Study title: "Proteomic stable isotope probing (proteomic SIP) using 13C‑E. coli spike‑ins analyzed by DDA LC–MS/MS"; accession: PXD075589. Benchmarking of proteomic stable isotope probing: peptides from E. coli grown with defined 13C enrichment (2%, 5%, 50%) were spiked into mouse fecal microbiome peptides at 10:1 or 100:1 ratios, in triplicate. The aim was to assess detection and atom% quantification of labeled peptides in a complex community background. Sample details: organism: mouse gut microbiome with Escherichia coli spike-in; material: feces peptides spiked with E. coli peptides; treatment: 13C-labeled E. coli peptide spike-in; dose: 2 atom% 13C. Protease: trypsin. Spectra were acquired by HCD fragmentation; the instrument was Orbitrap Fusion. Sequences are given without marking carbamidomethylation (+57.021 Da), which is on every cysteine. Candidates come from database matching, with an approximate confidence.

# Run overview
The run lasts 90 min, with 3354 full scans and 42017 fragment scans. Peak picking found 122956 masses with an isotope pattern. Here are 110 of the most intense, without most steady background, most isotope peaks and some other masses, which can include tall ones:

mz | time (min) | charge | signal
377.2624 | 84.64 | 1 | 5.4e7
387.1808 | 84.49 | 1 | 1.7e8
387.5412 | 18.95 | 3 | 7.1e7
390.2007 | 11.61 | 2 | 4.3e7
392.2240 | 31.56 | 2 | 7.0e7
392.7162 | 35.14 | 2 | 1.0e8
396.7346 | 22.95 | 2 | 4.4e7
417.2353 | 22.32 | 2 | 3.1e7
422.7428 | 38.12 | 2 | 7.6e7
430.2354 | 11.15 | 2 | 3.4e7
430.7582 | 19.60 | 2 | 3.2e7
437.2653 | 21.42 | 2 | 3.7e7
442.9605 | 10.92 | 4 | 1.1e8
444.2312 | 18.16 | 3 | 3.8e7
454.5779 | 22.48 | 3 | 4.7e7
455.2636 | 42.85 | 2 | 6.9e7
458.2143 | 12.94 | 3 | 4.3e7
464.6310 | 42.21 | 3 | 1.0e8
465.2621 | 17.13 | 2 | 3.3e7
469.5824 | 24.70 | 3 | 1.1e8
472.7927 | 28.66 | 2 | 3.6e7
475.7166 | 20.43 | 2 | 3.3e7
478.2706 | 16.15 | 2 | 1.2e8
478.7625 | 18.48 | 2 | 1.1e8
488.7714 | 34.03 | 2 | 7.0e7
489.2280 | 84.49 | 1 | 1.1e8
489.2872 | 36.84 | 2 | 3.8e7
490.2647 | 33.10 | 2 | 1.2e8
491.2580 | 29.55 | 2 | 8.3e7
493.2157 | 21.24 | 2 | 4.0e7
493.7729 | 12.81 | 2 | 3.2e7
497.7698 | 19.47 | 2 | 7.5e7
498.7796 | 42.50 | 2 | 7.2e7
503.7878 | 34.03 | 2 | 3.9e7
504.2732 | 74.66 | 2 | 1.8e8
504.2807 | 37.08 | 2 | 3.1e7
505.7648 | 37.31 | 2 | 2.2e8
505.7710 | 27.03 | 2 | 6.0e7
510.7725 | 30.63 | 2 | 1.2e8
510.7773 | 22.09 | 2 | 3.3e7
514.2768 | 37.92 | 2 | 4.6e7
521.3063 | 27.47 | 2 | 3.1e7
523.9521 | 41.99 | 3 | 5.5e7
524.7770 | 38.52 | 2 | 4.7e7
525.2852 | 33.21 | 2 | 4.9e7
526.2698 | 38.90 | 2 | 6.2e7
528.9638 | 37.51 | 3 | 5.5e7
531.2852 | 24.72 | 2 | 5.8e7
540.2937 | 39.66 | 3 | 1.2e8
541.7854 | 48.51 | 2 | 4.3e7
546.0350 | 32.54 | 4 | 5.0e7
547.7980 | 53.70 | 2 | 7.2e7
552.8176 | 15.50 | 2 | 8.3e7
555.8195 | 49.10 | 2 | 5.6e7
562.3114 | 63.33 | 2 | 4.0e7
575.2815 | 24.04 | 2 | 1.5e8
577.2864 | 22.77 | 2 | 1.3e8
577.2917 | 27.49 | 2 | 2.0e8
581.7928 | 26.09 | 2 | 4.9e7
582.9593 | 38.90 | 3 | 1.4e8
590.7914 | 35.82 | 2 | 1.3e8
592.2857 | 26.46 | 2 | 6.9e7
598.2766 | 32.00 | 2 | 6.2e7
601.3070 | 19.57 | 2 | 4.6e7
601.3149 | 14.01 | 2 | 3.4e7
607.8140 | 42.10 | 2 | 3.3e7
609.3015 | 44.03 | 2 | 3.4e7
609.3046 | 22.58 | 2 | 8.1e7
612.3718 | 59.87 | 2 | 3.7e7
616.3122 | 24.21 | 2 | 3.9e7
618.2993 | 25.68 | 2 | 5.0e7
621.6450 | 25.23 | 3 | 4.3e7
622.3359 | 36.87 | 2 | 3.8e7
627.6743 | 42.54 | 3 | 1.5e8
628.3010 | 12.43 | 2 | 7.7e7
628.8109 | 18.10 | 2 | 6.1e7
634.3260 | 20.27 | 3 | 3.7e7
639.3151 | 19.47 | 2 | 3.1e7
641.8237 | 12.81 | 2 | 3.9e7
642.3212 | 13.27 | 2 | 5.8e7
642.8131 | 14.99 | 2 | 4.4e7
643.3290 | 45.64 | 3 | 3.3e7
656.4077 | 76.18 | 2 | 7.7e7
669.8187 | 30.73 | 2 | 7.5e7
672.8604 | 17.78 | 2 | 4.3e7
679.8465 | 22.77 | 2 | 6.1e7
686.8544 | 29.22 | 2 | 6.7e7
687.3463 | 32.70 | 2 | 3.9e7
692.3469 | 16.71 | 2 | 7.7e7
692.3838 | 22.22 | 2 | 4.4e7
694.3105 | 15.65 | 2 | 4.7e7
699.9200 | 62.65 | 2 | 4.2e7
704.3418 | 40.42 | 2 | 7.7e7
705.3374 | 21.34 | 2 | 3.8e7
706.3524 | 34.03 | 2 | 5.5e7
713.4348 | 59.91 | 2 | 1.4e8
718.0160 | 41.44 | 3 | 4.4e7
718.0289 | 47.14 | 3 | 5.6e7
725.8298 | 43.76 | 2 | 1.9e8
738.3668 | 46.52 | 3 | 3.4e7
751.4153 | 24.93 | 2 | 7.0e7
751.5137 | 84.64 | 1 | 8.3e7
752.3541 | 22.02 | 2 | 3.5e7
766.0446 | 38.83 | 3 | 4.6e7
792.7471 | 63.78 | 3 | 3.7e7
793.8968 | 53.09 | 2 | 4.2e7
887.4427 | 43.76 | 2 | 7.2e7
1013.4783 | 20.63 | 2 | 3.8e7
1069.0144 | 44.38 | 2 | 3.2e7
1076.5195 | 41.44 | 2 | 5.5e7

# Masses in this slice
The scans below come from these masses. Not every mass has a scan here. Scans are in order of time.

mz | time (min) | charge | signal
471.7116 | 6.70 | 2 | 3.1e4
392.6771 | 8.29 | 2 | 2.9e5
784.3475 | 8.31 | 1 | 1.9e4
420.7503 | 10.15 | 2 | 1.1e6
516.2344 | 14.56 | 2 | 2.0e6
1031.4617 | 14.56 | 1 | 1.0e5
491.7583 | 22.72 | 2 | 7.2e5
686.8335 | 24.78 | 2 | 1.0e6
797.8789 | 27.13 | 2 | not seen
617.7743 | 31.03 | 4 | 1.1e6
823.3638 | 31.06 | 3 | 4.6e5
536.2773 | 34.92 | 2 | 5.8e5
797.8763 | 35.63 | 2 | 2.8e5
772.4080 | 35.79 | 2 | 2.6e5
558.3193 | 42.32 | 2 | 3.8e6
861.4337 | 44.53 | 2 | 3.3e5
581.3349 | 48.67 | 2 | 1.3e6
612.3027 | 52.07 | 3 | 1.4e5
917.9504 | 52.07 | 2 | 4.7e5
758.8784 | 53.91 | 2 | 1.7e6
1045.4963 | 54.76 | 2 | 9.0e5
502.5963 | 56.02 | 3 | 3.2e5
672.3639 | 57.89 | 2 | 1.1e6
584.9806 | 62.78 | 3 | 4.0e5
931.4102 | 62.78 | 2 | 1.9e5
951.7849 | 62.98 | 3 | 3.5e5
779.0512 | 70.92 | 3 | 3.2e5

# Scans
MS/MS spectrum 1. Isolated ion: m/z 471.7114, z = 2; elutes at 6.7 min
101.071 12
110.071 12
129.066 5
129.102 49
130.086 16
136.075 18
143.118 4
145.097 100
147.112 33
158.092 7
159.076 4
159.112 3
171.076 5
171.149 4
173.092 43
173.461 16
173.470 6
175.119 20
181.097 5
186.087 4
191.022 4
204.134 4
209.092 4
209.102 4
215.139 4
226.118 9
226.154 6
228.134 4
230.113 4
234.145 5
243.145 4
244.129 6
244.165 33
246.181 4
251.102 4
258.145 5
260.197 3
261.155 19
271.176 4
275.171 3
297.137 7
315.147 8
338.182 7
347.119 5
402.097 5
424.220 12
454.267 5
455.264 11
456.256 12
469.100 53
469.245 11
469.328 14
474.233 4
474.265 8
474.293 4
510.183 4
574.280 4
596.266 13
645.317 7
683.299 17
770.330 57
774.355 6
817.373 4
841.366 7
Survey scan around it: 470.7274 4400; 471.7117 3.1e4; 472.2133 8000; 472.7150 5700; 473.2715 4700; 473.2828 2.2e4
Best candidate: TASSGDYNK (high)
Explained peaks: 147.112 = y1; 261.155 = y2; 424.220 = y3; 596.266 = y5; 683.299 = y6; 770.330 = y7; 841.366 = y8; 173.092 = b2; 129.102 = y1-H2O; 130.086 = y1-NH3; 243.145 = y2-H2O; 244.129 = y2-NH3; 145.097 = a2; 159.076 = internal AS; 347.119 = internal SSGD; 136.075 = immonium Y

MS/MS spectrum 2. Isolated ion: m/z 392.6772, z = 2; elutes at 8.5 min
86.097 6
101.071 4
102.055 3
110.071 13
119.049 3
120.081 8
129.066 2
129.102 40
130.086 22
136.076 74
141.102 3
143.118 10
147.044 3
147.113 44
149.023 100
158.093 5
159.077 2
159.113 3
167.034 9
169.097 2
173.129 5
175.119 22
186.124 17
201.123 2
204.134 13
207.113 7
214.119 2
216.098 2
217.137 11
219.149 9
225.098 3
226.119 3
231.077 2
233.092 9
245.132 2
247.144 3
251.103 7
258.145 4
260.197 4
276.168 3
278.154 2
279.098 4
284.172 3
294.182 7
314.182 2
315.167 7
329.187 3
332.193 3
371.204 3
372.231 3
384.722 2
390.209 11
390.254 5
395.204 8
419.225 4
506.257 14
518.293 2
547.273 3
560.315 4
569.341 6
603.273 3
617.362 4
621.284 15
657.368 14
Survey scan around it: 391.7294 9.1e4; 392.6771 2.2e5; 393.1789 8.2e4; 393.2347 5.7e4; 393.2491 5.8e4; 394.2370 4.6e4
Best candidate: YDSSQGK (high)
Explained peaks: 147.113 = y1; 204.134 = y2; 332.193 = y3; 419.225 = y4; 506.257 = y5; 621.284 = y6; 279.098 = b2; 129.102 = y1-H2O; 130.086 = y1-NH3; 186.124 = y2-H2O; 314.182 = y3-H2O; 315.167 = y3-NH3; 603.273 = y6-H2O; 251.103 = a2; 101.071 = immonium Q; 136.076 = immonium Y

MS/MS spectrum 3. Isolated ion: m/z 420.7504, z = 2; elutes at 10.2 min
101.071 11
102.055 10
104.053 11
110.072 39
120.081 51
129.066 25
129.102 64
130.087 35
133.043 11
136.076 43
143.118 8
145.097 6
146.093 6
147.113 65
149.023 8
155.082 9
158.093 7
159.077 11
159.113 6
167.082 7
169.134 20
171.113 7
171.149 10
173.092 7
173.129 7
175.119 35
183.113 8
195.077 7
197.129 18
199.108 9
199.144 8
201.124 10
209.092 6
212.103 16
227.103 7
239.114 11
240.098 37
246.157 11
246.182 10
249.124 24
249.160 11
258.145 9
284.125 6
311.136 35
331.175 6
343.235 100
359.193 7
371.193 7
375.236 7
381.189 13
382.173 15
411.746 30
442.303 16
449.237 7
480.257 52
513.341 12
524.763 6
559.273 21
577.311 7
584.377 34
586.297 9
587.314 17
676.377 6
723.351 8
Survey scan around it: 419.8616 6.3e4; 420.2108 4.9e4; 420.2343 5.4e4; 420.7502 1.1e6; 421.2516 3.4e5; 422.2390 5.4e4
Best candidate: QQAAVPVK (high)
Explained peaks: 147.113 = y1; 246.182 = y2; 343.235 = y3; 442.303 = y4; 513.341 = y5; 584.377 = y6; 129.102 = y1-H2O; 130.087 = y1-NH3; 239.114 = b2-H2O; 240.098 = b2-NH3; 311.136 = b3-NH3; 381.189 = b4-H2O; 382.173 = b4-NH3; 480.257 = b5-H2O; 577.311 = b6-H2O; 676.377 = b7-H2O; 101.071 = a1; 411.746 = precursor-H2O++; 143.118 = internal AV-CO; 169.134 = internal VP-CO; 171.113 = internal AV; 197.129 = internal VP

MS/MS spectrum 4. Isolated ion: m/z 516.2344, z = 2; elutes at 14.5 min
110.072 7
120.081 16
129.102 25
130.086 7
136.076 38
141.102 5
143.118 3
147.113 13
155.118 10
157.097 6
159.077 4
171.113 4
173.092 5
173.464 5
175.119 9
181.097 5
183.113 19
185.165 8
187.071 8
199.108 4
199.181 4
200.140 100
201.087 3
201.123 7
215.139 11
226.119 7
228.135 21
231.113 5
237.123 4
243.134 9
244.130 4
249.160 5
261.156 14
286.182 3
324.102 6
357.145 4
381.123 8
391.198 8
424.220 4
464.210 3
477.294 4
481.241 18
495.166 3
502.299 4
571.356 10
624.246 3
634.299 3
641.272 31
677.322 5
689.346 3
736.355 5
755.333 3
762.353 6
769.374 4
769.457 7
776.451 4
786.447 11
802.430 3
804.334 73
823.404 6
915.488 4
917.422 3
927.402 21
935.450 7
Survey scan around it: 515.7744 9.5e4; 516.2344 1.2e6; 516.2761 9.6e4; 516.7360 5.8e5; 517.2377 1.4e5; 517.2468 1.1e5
Best candidate: NLYCGYNK (high)
Explained peaks: 147.113 = y1; 261.156 = y2; 424.220 = y3; 481.241 = y4; 641.272 = y5; 804.334 = y6; 917.422 = y7; 228.135 = b2; 391.198 = b3; 129.102 = y1-H2O; 130.086 = y1-NH3; 244.130 = y2-NH3; 464.210 = y4-NH3; 624.246 = y5-NH3; 200.140 = a2; 324.102 = internal YC; 381.123 = internal YCG; 495.166 = internal CGYN; 136.076 = immonium Y

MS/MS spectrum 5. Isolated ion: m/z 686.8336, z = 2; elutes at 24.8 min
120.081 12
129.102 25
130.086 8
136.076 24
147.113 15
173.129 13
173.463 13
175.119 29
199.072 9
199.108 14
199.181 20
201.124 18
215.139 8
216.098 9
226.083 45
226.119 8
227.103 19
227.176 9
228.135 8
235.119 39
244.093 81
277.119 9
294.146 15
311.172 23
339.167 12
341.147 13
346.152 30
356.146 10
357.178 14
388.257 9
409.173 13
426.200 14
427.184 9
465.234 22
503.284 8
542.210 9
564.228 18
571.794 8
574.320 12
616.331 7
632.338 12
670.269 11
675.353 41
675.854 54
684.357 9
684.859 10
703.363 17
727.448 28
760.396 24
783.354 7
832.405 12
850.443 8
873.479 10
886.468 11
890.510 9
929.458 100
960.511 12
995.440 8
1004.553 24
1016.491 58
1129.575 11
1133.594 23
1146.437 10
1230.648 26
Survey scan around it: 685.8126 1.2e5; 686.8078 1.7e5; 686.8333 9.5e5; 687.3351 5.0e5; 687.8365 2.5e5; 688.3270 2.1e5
Best candidate: ENISPEEADQIK (high)
Explained peaks: 147.113 = y1; 388.257 = y3; 503.284 = y4; 574.320 = y5; 703.363 = y6; 832.405 = y7; 929.458 = y8; 465.234 = y8++; 1016.491 = y9; 1129.575 = y10; 244.093 = b2; 357.178 = b3; 129.102 = y1-H2O; 130.086 = y1-NH3; 226.083 = b2-H2O; 339.167 = b3-H2O; 426.200 = b4-H2O; 427.184 = b4-NH3; 216.098 = a2; 356.146 = internal PEE; 542.210 = internal PEEAD; 670.269 = internal PEEADQ

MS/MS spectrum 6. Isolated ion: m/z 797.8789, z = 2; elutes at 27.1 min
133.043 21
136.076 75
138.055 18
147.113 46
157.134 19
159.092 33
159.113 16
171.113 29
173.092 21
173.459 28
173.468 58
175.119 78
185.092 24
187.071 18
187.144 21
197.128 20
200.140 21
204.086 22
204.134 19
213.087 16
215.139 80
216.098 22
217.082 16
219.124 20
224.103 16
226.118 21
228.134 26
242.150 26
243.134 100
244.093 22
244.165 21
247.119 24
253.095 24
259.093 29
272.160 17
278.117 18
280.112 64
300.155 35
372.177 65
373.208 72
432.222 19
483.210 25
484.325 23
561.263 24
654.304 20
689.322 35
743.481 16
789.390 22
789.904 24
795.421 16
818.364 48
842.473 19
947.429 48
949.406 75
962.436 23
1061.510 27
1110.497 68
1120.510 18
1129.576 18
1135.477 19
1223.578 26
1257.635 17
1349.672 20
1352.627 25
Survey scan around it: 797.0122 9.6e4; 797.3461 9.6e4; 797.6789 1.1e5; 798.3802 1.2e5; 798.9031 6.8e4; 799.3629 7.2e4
Best candidate: IEELYTNTEEPEK (high)
Explained peaks: 147.113 = y1; 373.208 = y3; 947.429 = y8; 1110.497 = y9; 1223.578 = y10; 1352.627 = y11; 243.134 = b2; 372.177 = b3; 215.139 = a2; 136.076 = immonium Y

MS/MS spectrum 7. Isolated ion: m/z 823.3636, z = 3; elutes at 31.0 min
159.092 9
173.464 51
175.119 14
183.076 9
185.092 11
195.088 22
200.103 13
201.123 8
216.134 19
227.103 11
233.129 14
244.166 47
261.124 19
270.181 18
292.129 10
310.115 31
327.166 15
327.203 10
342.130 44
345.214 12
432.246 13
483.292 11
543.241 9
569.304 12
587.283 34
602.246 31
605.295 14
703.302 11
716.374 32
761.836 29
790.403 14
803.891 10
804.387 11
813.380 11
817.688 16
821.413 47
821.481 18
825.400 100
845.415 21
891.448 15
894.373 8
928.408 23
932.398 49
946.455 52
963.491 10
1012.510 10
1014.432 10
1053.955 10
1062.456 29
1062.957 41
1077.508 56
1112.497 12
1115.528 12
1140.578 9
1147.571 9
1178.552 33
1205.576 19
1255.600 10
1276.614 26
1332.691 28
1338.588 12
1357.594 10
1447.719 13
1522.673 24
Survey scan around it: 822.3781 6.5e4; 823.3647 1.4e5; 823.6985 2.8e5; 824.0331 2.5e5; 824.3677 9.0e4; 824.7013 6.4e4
Best candidate: ESKPYPEDPSCTMTEFHSTPK (high)
Explained peaks: 244.166 = y2; 345.214 = y3; 432.246 = y4; 569.304 = y5; 716.374 = y6; 845.415 = y7; 946.455 = y8; 1077.508 = y9; 1178.552 = y10; 1338.588 = y11; 1522.673 = y13; 761.836 = y13++; 932.398 = y16++; 605.295 = b5; 327.203 = y3-H2O; 327.166 = b3-H2O; 587.283 = b5-H2O; 813.380 = b7-H2O; 928.408 = b8-H2O; 1112.497 = b10-H2O; 817.688 = precursor-NH3+++; 185.092 = internal PS; 216.134 = internal SK; 227.103 = internal PE; 233.129 = internal PY-CO; 261.124 = internal PY; 342.130 = internal PED; 602.246 = internal PYPED

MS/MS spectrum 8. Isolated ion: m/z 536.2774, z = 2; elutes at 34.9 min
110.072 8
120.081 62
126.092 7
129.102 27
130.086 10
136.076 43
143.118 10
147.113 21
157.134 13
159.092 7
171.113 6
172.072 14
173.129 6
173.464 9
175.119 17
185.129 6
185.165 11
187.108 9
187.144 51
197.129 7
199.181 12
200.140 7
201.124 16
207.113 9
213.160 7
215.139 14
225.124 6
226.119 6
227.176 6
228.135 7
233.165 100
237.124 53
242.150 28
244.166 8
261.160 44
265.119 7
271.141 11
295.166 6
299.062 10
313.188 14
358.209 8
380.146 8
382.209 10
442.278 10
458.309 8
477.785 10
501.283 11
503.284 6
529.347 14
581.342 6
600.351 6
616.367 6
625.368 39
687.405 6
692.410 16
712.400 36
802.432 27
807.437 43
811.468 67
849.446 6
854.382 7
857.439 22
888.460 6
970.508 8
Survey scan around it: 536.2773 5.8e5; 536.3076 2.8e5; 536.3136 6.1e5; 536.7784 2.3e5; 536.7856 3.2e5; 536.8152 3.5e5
Best candidate: TYDYAVAIR (high)
Explained peaks: 175.119 = y1; 458.309 = y4; 529.347 = y5; 692.410 = y6; 807.437 = y7; 970.508 = y8; 265.119 = b2; 380.146 = b3; 237.124 = a2; 136.076 = immonium Y

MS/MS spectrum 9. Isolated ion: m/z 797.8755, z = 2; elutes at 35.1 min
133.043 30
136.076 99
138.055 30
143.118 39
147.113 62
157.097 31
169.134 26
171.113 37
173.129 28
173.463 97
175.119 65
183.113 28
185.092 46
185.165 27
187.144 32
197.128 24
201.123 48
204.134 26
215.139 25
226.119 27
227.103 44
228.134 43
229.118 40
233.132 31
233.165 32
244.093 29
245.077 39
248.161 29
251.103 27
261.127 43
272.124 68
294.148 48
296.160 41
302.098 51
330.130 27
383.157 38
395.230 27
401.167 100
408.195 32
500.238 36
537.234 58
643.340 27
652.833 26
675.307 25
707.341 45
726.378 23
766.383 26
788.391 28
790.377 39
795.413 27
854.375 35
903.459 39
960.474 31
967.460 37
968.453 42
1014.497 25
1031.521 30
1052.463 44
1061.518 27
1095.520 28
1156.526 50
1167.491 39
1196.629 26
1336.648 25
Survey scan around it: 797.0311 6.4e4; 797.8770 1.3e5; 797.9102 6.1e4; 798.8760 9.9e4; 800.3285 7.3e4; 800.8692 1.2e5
Best candidate: VGDEVQIM(ox)GLGADM(ox)K (high)
Explained peaks: 147.113 = y1; 294.148 = y2; 537.234 = y5; 707.341 = y7; 854.375 = y8; 967.460 = y9; 1095.520 = y10; 157.097 = b2; 272.124 = b3; 401.167 = b4; 500.238 = b5; 643.340 = y7-CH4SO; 790.377 = y8-CH4SO; 903.459 = y9-CH4SO; 1031.521 = y10-CH4SO; 383.157 = b4-H2O; 228.134 = internal GLG; 244.093 = internal GAD; 302.098 = internal GDE

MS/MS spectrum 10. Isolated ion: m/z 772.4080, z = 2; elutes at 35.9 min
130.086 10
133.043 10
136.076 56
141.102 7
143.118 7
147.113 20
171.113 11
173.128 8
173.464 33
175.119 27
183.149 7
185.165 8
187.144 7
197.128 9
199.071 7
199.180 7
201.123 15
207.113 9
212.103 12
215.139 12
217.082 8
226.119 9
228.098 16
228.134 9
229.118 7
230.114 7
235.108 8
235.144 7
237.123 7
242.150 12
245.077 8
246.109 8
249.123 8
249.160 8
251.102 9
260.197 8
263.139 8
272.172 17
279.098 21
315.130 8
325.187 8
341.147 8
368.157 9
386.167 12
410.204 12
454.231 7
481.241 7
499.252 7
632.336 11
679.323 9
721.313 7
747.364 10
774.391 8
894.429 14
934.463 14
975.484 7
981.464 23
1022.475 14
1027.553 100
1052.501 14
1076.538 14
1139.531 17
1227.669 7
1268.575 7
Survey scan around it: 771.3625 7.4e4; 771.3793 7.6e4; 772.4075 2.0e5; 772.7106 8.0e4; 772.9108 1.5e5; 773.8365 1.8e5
Best candidate: SSAASIPLNVEAQTR (medium)
Explained peaks: 175.119 = y1; 1027.553 = y9; 1227.669 = y11; 246.109 = b3; 228.098 = b3-H2O; 386.167 = b5-H2O; 499.252 = b6-H2O; 212.103 = internal SAA-H2O; 230.114 = internal SAA; 325.187 = internal PLN

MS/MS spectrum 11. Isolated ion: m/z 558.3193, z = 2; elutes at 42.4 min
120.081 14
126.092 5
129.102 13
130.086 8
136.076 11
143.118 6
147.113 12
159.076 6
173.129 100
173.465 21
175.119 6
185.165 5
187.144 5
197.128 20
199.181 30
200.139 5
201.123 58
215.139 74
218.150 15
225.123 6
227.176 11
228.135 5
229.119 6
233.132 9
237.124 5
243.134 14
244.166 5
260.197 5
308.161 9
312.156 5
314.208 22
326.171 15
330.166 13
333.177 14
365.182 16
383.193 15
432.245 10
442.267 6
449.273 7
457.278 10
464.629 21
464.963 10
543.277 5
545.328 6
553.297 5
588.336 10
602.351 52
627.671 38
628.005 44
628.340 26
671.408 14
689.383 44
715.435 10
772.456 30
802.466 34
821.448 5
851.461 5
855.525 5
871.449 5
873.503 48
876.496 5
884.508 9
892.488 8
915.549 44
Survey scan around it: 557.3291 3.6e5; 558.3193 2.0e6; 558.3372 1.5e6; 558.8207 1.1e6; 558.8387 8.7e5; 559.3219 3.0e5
Best candidate: EITGLGLVDAK (high)
Explained peaks: 147.113 = y1; 218.150 = y2; 333.177 = y3; 432.245 = y4; 545.328 = y5; 602.351 = y6; 715.435 = y7; 772.456 = y8; 873.503 = y9; 243.134 = b2; 129.102 = y1-H2O; 130.086 = y1-NH3; 200.139 = y2-H2O; 201.123 = y2-NH3; 225.123 = b2-H2O; 326.171 = b3-H2O; 383.193 = b4-H2O; 553.297 = b6-H2O; 215.139 = a2; 228.135 = internal GLG

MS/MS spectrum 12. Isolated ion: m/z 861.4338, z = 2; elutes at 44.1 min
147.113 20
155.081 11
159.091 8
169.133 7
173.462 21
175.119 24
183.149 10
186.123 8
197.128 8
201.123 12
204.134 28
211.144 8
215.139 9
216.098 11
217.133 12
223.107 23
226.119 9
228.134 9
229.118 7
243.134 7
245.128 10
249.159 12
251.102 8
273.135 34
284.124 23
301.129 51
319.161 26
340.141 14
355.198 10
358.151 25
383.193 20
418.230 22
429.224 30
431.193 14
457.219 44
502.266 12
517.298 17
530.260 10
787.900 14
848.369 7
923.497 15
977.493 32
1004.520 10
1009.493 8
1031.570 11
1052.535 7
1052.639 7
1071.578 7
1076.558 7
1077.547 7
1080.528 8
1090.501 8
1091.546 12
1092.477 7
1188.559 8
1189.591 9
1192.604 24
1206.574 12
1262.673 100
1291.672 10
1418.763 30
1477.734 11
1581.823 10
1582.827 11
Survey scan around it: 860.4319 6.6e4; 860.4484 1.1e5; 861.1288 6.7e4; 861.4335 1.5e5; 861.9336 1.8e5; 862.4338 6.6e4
Best candidate: FPGEVTSTDTGIVVDGK (high)
Explained peaks: 147.113 = y1; 204.134 = y2; 319.161 = y3; 418.230 = y4; 517.298 = y5; 1004.520 = y10; 1192.604 = y12; 1291.672 = y13; 1477.734 = y15; 787.900 = y16++; 245.128 = b2; 431.193 = b4; 530.260 = b5; 1092.477 = b11; 186.123 = y2-H2O; 217.133 = a2; 502.266 = a5; 284.124 = internal PGE; 383.193 = internal PGEV

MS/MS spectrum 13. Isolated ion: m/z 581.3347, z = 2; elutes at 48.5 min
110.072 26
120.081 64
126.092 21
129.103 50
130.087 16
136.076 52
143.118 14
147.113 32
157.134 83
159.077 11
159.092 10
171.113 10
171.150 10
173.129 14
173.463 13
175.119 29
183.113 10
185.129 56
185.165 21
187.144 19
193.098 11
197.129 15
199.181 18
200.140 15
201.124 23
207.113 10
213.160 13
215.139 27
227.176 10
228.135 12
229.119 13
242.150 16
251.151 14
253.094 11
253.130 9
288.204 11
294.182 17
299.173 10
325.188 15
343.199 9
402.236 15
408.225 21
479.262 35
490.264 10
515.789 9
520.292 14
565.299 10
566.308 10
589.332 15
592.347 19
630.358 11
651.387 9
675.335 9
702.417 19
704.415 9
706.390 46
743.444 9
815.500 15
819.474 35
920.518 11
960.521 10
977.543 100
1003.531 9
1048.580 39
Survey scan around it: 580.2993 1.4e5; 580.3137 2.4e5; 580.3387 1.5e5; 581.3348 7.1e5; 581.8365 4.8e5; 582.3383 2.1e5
Best candidate: LAGTLNLANFK (high)
Explained peaks: 147.113 = y1; 294.182 = y2; 408.225 = y3; 479.262 = y4; 592.347 = y5; 706.390 = y6; 819.474 = y7; 920.518 = y8; 977.543 = y9; 1048.580 = y10; 185.129 = b2; 242.150 = b3; 343.199 = b4; 129.103 = y1-H2O; 130.087 = y1-NH3; 960.521 = y9-NH3; 515.789 = y10-H2O++; 325.188 = b4-H2O; 157.134 = a2; 159.077 = internal GT; 187.144 = internal TL-CO; 197.129 = internal TL-H2O; 200.140 = internal LN-CO; 215.139 = internal TL; 228.135 = internal LN; 299.173 = internal NLA; 120.081 = immonium F

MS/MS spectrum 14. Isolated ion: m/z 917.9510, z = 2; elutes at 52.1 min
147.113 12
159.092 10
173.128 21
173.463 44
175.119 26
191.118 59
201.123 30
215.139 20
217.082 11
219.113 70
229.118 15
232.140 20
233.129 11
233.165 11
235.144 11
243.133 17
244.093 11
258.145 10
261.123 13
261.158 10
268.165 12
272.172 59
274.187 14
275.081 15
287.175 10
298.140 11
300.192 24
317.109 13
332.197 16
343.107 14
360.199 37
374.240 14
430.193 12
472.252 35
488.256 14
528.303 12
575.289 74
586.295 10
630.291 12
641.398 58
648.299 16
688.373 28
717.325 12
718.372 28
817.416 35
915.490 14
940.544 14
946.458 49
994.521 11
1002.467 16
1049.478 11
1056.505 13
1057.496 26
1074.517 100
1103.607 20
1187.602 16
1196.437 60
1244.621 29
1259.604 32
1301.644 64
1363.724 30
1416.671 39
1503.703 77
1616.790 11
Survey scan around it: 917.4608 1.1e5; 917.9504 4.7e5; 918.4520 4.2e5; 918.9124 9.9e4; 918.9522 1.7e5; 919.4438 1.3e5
Best candidate: AFISDGGIQEEISQGAGR (high)
Explained peaks: 175.119 = y1; 232.140 = y2; 360.199 = y4; 488.256 = y5; 575.289 = y6; 688.373 = y7; 817.416 = y8; 946.458 = y9; 1074.517 = y10; 1187.602 = y11; 1244.621 = y12; 1301.644 = y13; 1416.671 = y14; 1503.703 = y15; 1616.790 = y16; 219.113 = b2; 332.197 = b3; 648.299 = b7; 1056.505 = y10-H2O; 1057.496 = y10-NH3; 630.291 = b7-H2O; 191.118 = a2; 173.128 = internal IS-CO; 201.123 = internal IS; 215.139 = internal EI-CO; 233.165 = internal FI-CO; 243.133 = internal EI; 261.158 = internal FI; 317.109 = internal SDGG

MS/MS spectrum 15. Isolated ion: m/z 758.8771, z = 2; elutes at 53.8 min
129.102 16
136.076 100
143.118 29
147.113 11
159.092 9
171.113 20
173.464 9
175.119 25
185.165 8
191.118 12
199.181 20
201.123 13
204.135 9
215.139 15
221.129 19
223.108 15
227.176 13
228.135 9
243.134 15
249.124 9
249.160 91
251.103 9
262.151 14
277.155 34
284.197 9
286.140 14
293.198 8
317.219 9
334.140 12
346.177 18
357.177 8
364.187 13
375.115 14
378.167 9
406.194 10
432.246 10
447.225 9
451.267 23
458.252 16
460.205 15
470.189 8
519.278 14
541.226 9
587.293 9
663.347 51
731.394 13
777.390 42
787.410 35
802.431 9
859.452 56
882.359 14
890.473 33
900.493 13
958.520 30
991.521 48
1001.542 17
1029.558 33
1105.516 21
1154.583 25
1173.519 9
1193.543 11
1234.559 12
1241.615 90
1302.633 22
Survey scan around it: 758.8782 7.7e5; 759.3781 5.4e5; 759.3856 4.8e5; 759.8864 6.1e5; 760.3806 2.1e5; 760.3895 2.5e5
Best candidate: SDDGLAVGAGLEDLGK (high)
Explained peaks: 147.113 = y1; 204.135 = y2; 317.219 = y3; 432.246 = y4; 731.394 = y7; 802.431 = y8; 859.452 = y9; 958.520 = y10; 1029.558 = y11; 375.115 = b4; 129.102 = y1-H2O; 470.189 = b5-H2O; 541.226 = b6-H2O

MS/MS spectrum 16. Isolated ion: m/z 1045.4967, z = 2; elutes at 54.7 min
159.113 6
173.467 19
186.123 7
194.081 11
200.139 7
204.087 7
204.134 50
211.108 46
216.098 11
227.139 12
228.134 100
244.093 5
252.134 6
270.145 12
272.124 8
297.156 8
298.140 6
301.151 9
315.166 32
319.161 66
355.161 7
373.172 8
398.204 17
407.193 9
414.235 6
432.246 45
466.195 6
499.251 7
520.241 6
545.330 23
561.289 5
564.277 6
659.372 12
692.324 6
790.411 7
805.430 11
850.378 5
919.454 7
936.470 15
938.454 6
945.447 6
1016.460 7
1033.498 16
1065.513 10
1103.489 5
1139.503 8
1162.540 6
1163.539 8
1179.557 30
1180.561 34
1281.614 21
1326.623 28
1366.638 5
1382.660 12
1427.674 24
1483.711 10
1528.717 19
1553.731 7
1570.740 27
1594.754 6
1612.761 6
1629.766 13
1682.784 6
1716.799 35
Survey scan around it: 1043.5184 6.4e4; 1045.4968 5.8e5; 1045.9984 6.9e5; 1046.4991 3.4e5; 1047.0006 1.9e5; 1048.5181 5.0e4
Best candidate: LNEYAANTEPVIDYYASR via the M+1 peak (very low) / YIGSGEYIQMSGRAGRCGK (very low)
More than one sequence is compatible with the scan.
Explained peaks, assuming the first: 1427.674 = y12; 228.134 = b2; 520.241 = b4; 1103.489 = b10; 211.108 = b2-NH3; 200.139 = a2

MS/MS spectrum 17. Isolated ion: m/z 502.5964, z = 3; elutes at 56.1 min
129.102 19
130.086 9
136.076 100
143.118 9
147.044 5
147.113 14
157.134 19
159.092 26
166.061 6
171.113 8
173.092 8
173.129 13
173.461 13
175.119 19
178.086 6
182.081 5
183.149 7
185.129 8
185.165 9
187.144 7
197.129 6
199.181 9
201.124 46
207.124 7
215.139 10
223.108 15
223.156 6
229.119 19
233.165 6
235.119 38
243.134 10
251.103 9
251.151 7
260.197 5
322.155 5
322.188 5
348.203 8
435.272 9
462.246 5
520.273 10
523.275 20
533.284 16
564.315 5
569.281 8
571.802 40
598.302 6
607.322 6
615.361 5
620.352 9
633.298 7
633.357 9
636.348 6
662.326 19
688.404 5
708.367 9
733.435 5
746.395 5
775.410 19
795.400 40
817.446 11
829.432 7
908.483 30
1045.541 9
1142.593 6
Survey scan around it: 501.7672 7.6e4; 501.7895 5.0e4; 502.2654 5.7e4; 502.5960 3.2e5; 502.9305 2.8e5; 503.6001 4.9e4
Best candidate: YSIPHISTGDIFR (high)
Explained peaks: 175.119 = y1; 322.188 = y2; 435.272 = y3; 607.322 = y5; 708.367 = y6; 795.400 = y7; 908.483 = y8; 1045.541 = y9; 523.275 = y9++; 1142.593 = y10; 571.802 = y10++; 251.103 = b2; 598.302 = b5; 223.108 = a2; 348.203 = internal IPH; 136.076 = immonium Y

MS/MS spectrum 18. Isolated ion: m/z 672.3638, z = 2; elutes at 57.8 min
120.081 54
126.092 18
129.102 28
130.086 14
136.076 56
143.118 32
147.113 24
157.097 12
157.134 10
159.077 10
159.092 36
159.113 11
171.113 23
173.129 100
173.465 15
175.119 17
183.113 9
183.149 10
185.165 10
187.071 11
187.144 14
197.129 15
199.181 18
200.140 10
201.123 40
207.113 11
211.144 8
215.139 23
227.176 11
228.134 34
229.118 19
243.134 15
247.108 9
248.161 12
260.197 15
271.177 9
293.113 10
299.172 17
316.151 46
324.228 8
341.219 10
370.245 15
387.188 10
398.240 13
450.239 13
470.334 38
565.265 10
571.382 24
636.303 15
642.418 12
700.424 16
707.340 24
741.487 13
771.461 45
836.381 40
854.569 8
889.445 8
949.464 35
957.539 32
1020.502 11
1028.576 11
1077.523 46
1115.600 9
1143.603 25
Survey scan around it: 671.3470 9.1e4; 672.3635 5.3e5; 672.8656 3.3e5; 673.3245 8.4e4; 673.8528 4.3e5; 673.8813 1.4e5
Best candidate: SIDAWAETPILK (high)
Explained peaks: 147.113 = y1; 260.197 = y2; 470.334 = y4; 571.382 = y5; 700.424 = y6; 771.461 = y7; 957.539 = y8; 1028.576 = y9; 1143.603 = y10; 201.123 = b2; 316.151 = b3; 387.188 = b4; 129.102 = y1-H2O; 130.086 = y1-NH3; 183.113 = b2-H2O; 173.129 = a2; 324.228 = internal PIL; 159.092 = immonium W

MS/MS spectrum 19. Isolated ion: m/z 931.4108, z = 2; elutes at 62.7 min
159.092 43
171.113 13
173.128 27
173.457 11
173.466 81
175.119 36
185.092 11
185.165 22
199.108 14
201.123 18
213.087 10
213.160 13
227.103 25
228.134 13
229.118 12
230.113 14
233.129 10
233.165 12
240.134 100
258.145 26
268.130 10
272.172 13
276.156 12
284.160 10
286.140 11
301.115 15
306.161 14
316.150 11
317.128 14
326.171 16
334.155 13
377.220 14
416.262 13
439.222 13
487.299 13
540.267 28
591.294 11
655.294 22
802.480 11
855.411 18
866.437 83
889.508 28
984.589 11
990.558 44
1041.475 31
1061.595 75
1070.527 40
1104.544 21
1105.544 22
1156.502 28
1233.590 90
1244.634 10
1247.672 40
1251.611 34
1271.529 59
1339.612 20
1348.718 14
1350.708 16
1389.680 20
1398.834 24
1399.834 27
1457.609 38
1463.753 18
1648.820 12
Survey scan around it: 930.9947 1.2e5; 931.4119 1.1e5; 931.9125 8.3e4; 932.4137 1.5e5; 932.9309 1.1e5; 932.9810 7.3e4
Best candidate: GSLFWDDGESIDTYEK (high)
Explained peaks: 276.156 = y2; 439.222 = y3; 540.267 = y4; 655.294 = y5; 855.411 = y7; 1041.475 = y9; 1156.502 = y10; 1271.529 = y11; 1457.609 = y12; 258.145 = b3; 591.294 = b5; 240.134 = b3-H2O; 316.150 = internal SID; 159.092 = immonium W
Likely interfering peptide: VLGGADTWATSTTIAGALR, 2+, precursor 930.99. Ions: 175.119 = y1; 213.160 = b2; 416.262 = y4; 487.299 = y5; 802.480 = y8; 889.508 = y9; 990.558 = y10; 1061.595 = y11; 1247.672 = y12; 1348.718 = y13; 1463.753 = y14

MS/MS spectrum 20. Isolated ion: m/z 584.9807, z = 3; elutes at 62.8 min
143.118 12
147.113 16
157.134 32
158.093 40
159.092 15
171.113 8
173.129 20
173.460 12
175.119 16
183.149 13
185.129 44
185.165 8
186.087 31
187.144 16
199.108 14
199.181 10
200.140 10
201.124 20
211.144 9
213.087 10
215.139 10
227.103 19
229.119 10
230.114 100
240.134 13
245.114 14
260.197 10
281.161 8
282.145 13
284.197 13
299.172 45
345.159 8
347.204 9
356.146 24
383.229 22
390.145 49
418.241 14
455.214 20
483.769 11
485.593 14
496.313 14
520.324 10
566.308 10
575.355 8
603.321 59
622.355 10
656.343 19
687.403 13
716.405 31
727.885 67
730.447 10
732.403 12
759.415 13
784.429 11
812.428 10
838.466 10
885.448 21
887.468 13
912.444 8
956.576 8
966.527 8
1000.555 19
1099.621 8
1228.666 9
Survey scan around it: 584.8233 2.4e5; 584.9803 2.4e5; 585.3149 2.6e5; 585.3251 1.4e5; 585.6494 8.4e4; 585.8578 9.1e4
Best candidate: NALPEEVIQHTFNLK (high)
Explained peaks: 147.113 = y1; 260.197 = y2; 622.355 = y5; 759.415 = y6; 887.468 = y7; 1000.555 = y8; 1099.621 = y9; 1228.666 = y10; 727.885 = y12++; 485.593 = y12+++; 784.429 = y13++; 186.087 = b2; 299.172 = b3; 281.161 = b3-H2O; 282.145 = b3-NH3; 158.093 = a2; 356.146 = internal PEE; 455.214 = internal PEEV

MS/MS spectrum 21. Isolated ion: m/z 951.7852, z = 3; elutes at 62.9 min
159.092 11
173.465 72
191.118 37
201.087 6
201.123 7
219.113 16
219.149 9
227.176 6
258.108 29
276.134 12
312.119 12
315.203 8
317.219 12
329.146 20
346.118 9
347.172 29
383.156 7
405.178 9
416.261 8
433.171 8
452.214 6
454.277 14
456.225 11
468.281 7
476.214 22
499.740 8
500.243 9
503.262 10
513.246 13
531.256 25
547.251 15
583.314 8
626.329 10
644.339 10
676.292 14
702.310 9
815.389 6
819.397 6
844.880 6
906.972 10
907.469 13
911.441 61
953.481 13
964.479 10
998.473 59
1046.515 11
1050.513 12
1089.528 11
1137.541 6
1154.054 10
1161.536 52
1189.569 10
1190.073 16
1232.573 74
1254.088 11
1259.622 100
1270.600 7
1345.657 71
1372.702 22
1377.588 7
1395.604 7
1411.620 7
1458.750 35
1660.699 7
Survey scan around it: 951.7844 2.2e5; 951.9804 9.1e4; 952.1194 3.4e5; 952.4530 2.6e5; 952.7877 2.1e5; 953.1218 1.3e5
Best candidate: AFQEAESYDGPSLIIAYSPCAEHGIK (high)
Explained peaks: 317.219 = y3; 454.277 = y4; 583.314 = y5; 911.441 = y8; 456.225 = y8++; 998.473 = y9; 499.740 = y9++; 1161.536 = y10; 1232.573 = y11; 1345.657 = y12; 1458.750 = y13; 906.972 = y17++; 964.479 = y18++; 1089.528 = y20++; 1154.054 = y21++; 1189.569 = y22++; 1254.088 = y23++; 219.113 = b2; 347.172 = b3; 476.214 = b4; 547.251 = b5; 676.292 = b6; 1395.604 = b13; 1377.588 = b13-H2O; 191.118 = a2; 201.087 = internal EA; 201.123 = internal SL; 227.176 = internal LI; 258.108 = internal QE; 276.134 = internal FQ; 329.146 = internal QEA; 405.178 = internal FQE; 433.171 = internal YDGP; 500.243 = y9++ M+1; 907.469 = y17++ M+1; 1190.073 = y22++ M+1

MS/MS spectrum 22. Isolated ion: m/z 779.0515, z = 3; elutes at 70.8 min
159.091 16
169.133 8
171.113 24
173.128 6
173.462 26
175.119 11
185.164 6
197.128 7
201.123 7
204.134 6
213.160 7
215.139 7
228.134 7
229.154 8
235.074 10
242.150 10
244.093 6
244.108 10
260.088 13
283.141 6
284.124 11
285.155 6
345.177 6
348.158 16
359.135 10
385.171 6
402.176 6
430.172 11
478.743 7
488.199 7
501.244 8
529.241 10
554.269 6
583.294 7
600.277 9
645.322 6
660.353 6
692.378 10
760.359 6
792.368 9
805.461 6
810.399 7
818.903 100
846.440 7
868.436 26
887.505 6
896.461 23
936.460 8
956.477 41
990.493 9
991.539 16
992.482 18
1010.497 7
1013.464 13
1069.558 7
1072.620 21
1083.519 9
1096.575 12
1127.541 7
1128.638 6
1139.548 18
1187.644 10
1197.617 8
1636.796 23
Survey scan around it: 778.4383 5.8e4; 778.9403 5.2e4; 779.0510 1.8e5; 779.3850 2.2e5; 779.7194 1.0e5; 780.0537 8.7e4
Best candidate: AVADGWVPGETLFSIEEACKR (fairly high)
Explained peaks: 175.119 = y1; 792.368 = y6; 992.482 = y8; 1139.548 = y9; 1636.796 = y14; 818.903 = y14++; 868.436 = y15++; 171.113 = b2; 242.150 = b3; 600.277 = b6; 244.093 = internal ADG; 284.124 = internal PGE; 359.135 = internal DGW; 385.171 = internal PGET; 430.172 = internal ADGW; 645.322 = internal PGETLF; 159.091 = immonium W

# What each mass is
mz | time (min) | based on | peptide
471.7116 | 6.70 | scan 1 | TASSGDYNK
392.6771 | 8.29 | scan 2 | YDSSQGK
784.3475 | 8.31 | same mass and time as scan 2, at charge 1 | YDSSQGK
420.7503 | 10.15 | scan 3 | QQAAVPVK
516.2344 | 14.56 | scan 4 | NLYCGYNK
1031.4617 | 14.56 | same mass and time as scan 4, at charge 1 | NLYCGYNK
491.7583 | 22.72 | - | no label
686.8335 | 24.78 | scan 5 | ENISPEEADQIK
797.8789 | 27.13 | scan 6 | IEELYTNTEEPEK
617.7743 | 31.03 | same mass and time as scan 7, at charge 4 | ESKPYPEDPSCTMTEFHSTPK
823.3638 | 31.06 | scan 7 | ESKPYPEDPSCTMTEFHSTPK
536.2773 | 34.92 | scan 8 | TYDYAVAIR
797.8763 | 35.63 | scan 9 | VGDEVQIM(ox)GLGADM(ox)K
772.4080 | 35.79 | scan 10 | SSAASIPLNVEAQTR (uncertain)
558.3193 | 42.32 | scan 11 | EITGLGLVDAK
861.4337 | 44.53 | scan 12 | FPGEVTSTDTGIVVDGK
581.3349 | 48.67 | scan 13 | LAGTLNLANFK
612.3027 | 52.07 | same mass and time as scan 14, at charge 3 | AFISDGGIQEEISQGAGR
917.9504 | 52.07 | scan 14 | AFISDGGIQEEISQGAGR
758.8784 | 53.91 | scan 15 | SDDGLAVGAGLEDLGK
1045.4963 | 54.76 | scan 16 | LNEYAANTEPVIDYYASR via the M+1 peak (only a guess)
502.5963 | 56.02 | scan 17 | YSIPHISTGDIFR
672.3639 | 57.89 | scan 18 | SIDAWAETPILK
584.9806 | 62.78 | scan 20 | NALPEEVIQHTFNLK
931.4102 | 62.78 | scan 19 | GSLFWDDGESIDTYEK
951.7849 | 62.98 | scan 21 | AFQEAESYDGPSLIIAYSPCAEHGIK
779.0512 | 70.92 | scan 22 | AVADGWVPGETLFSIEEACKR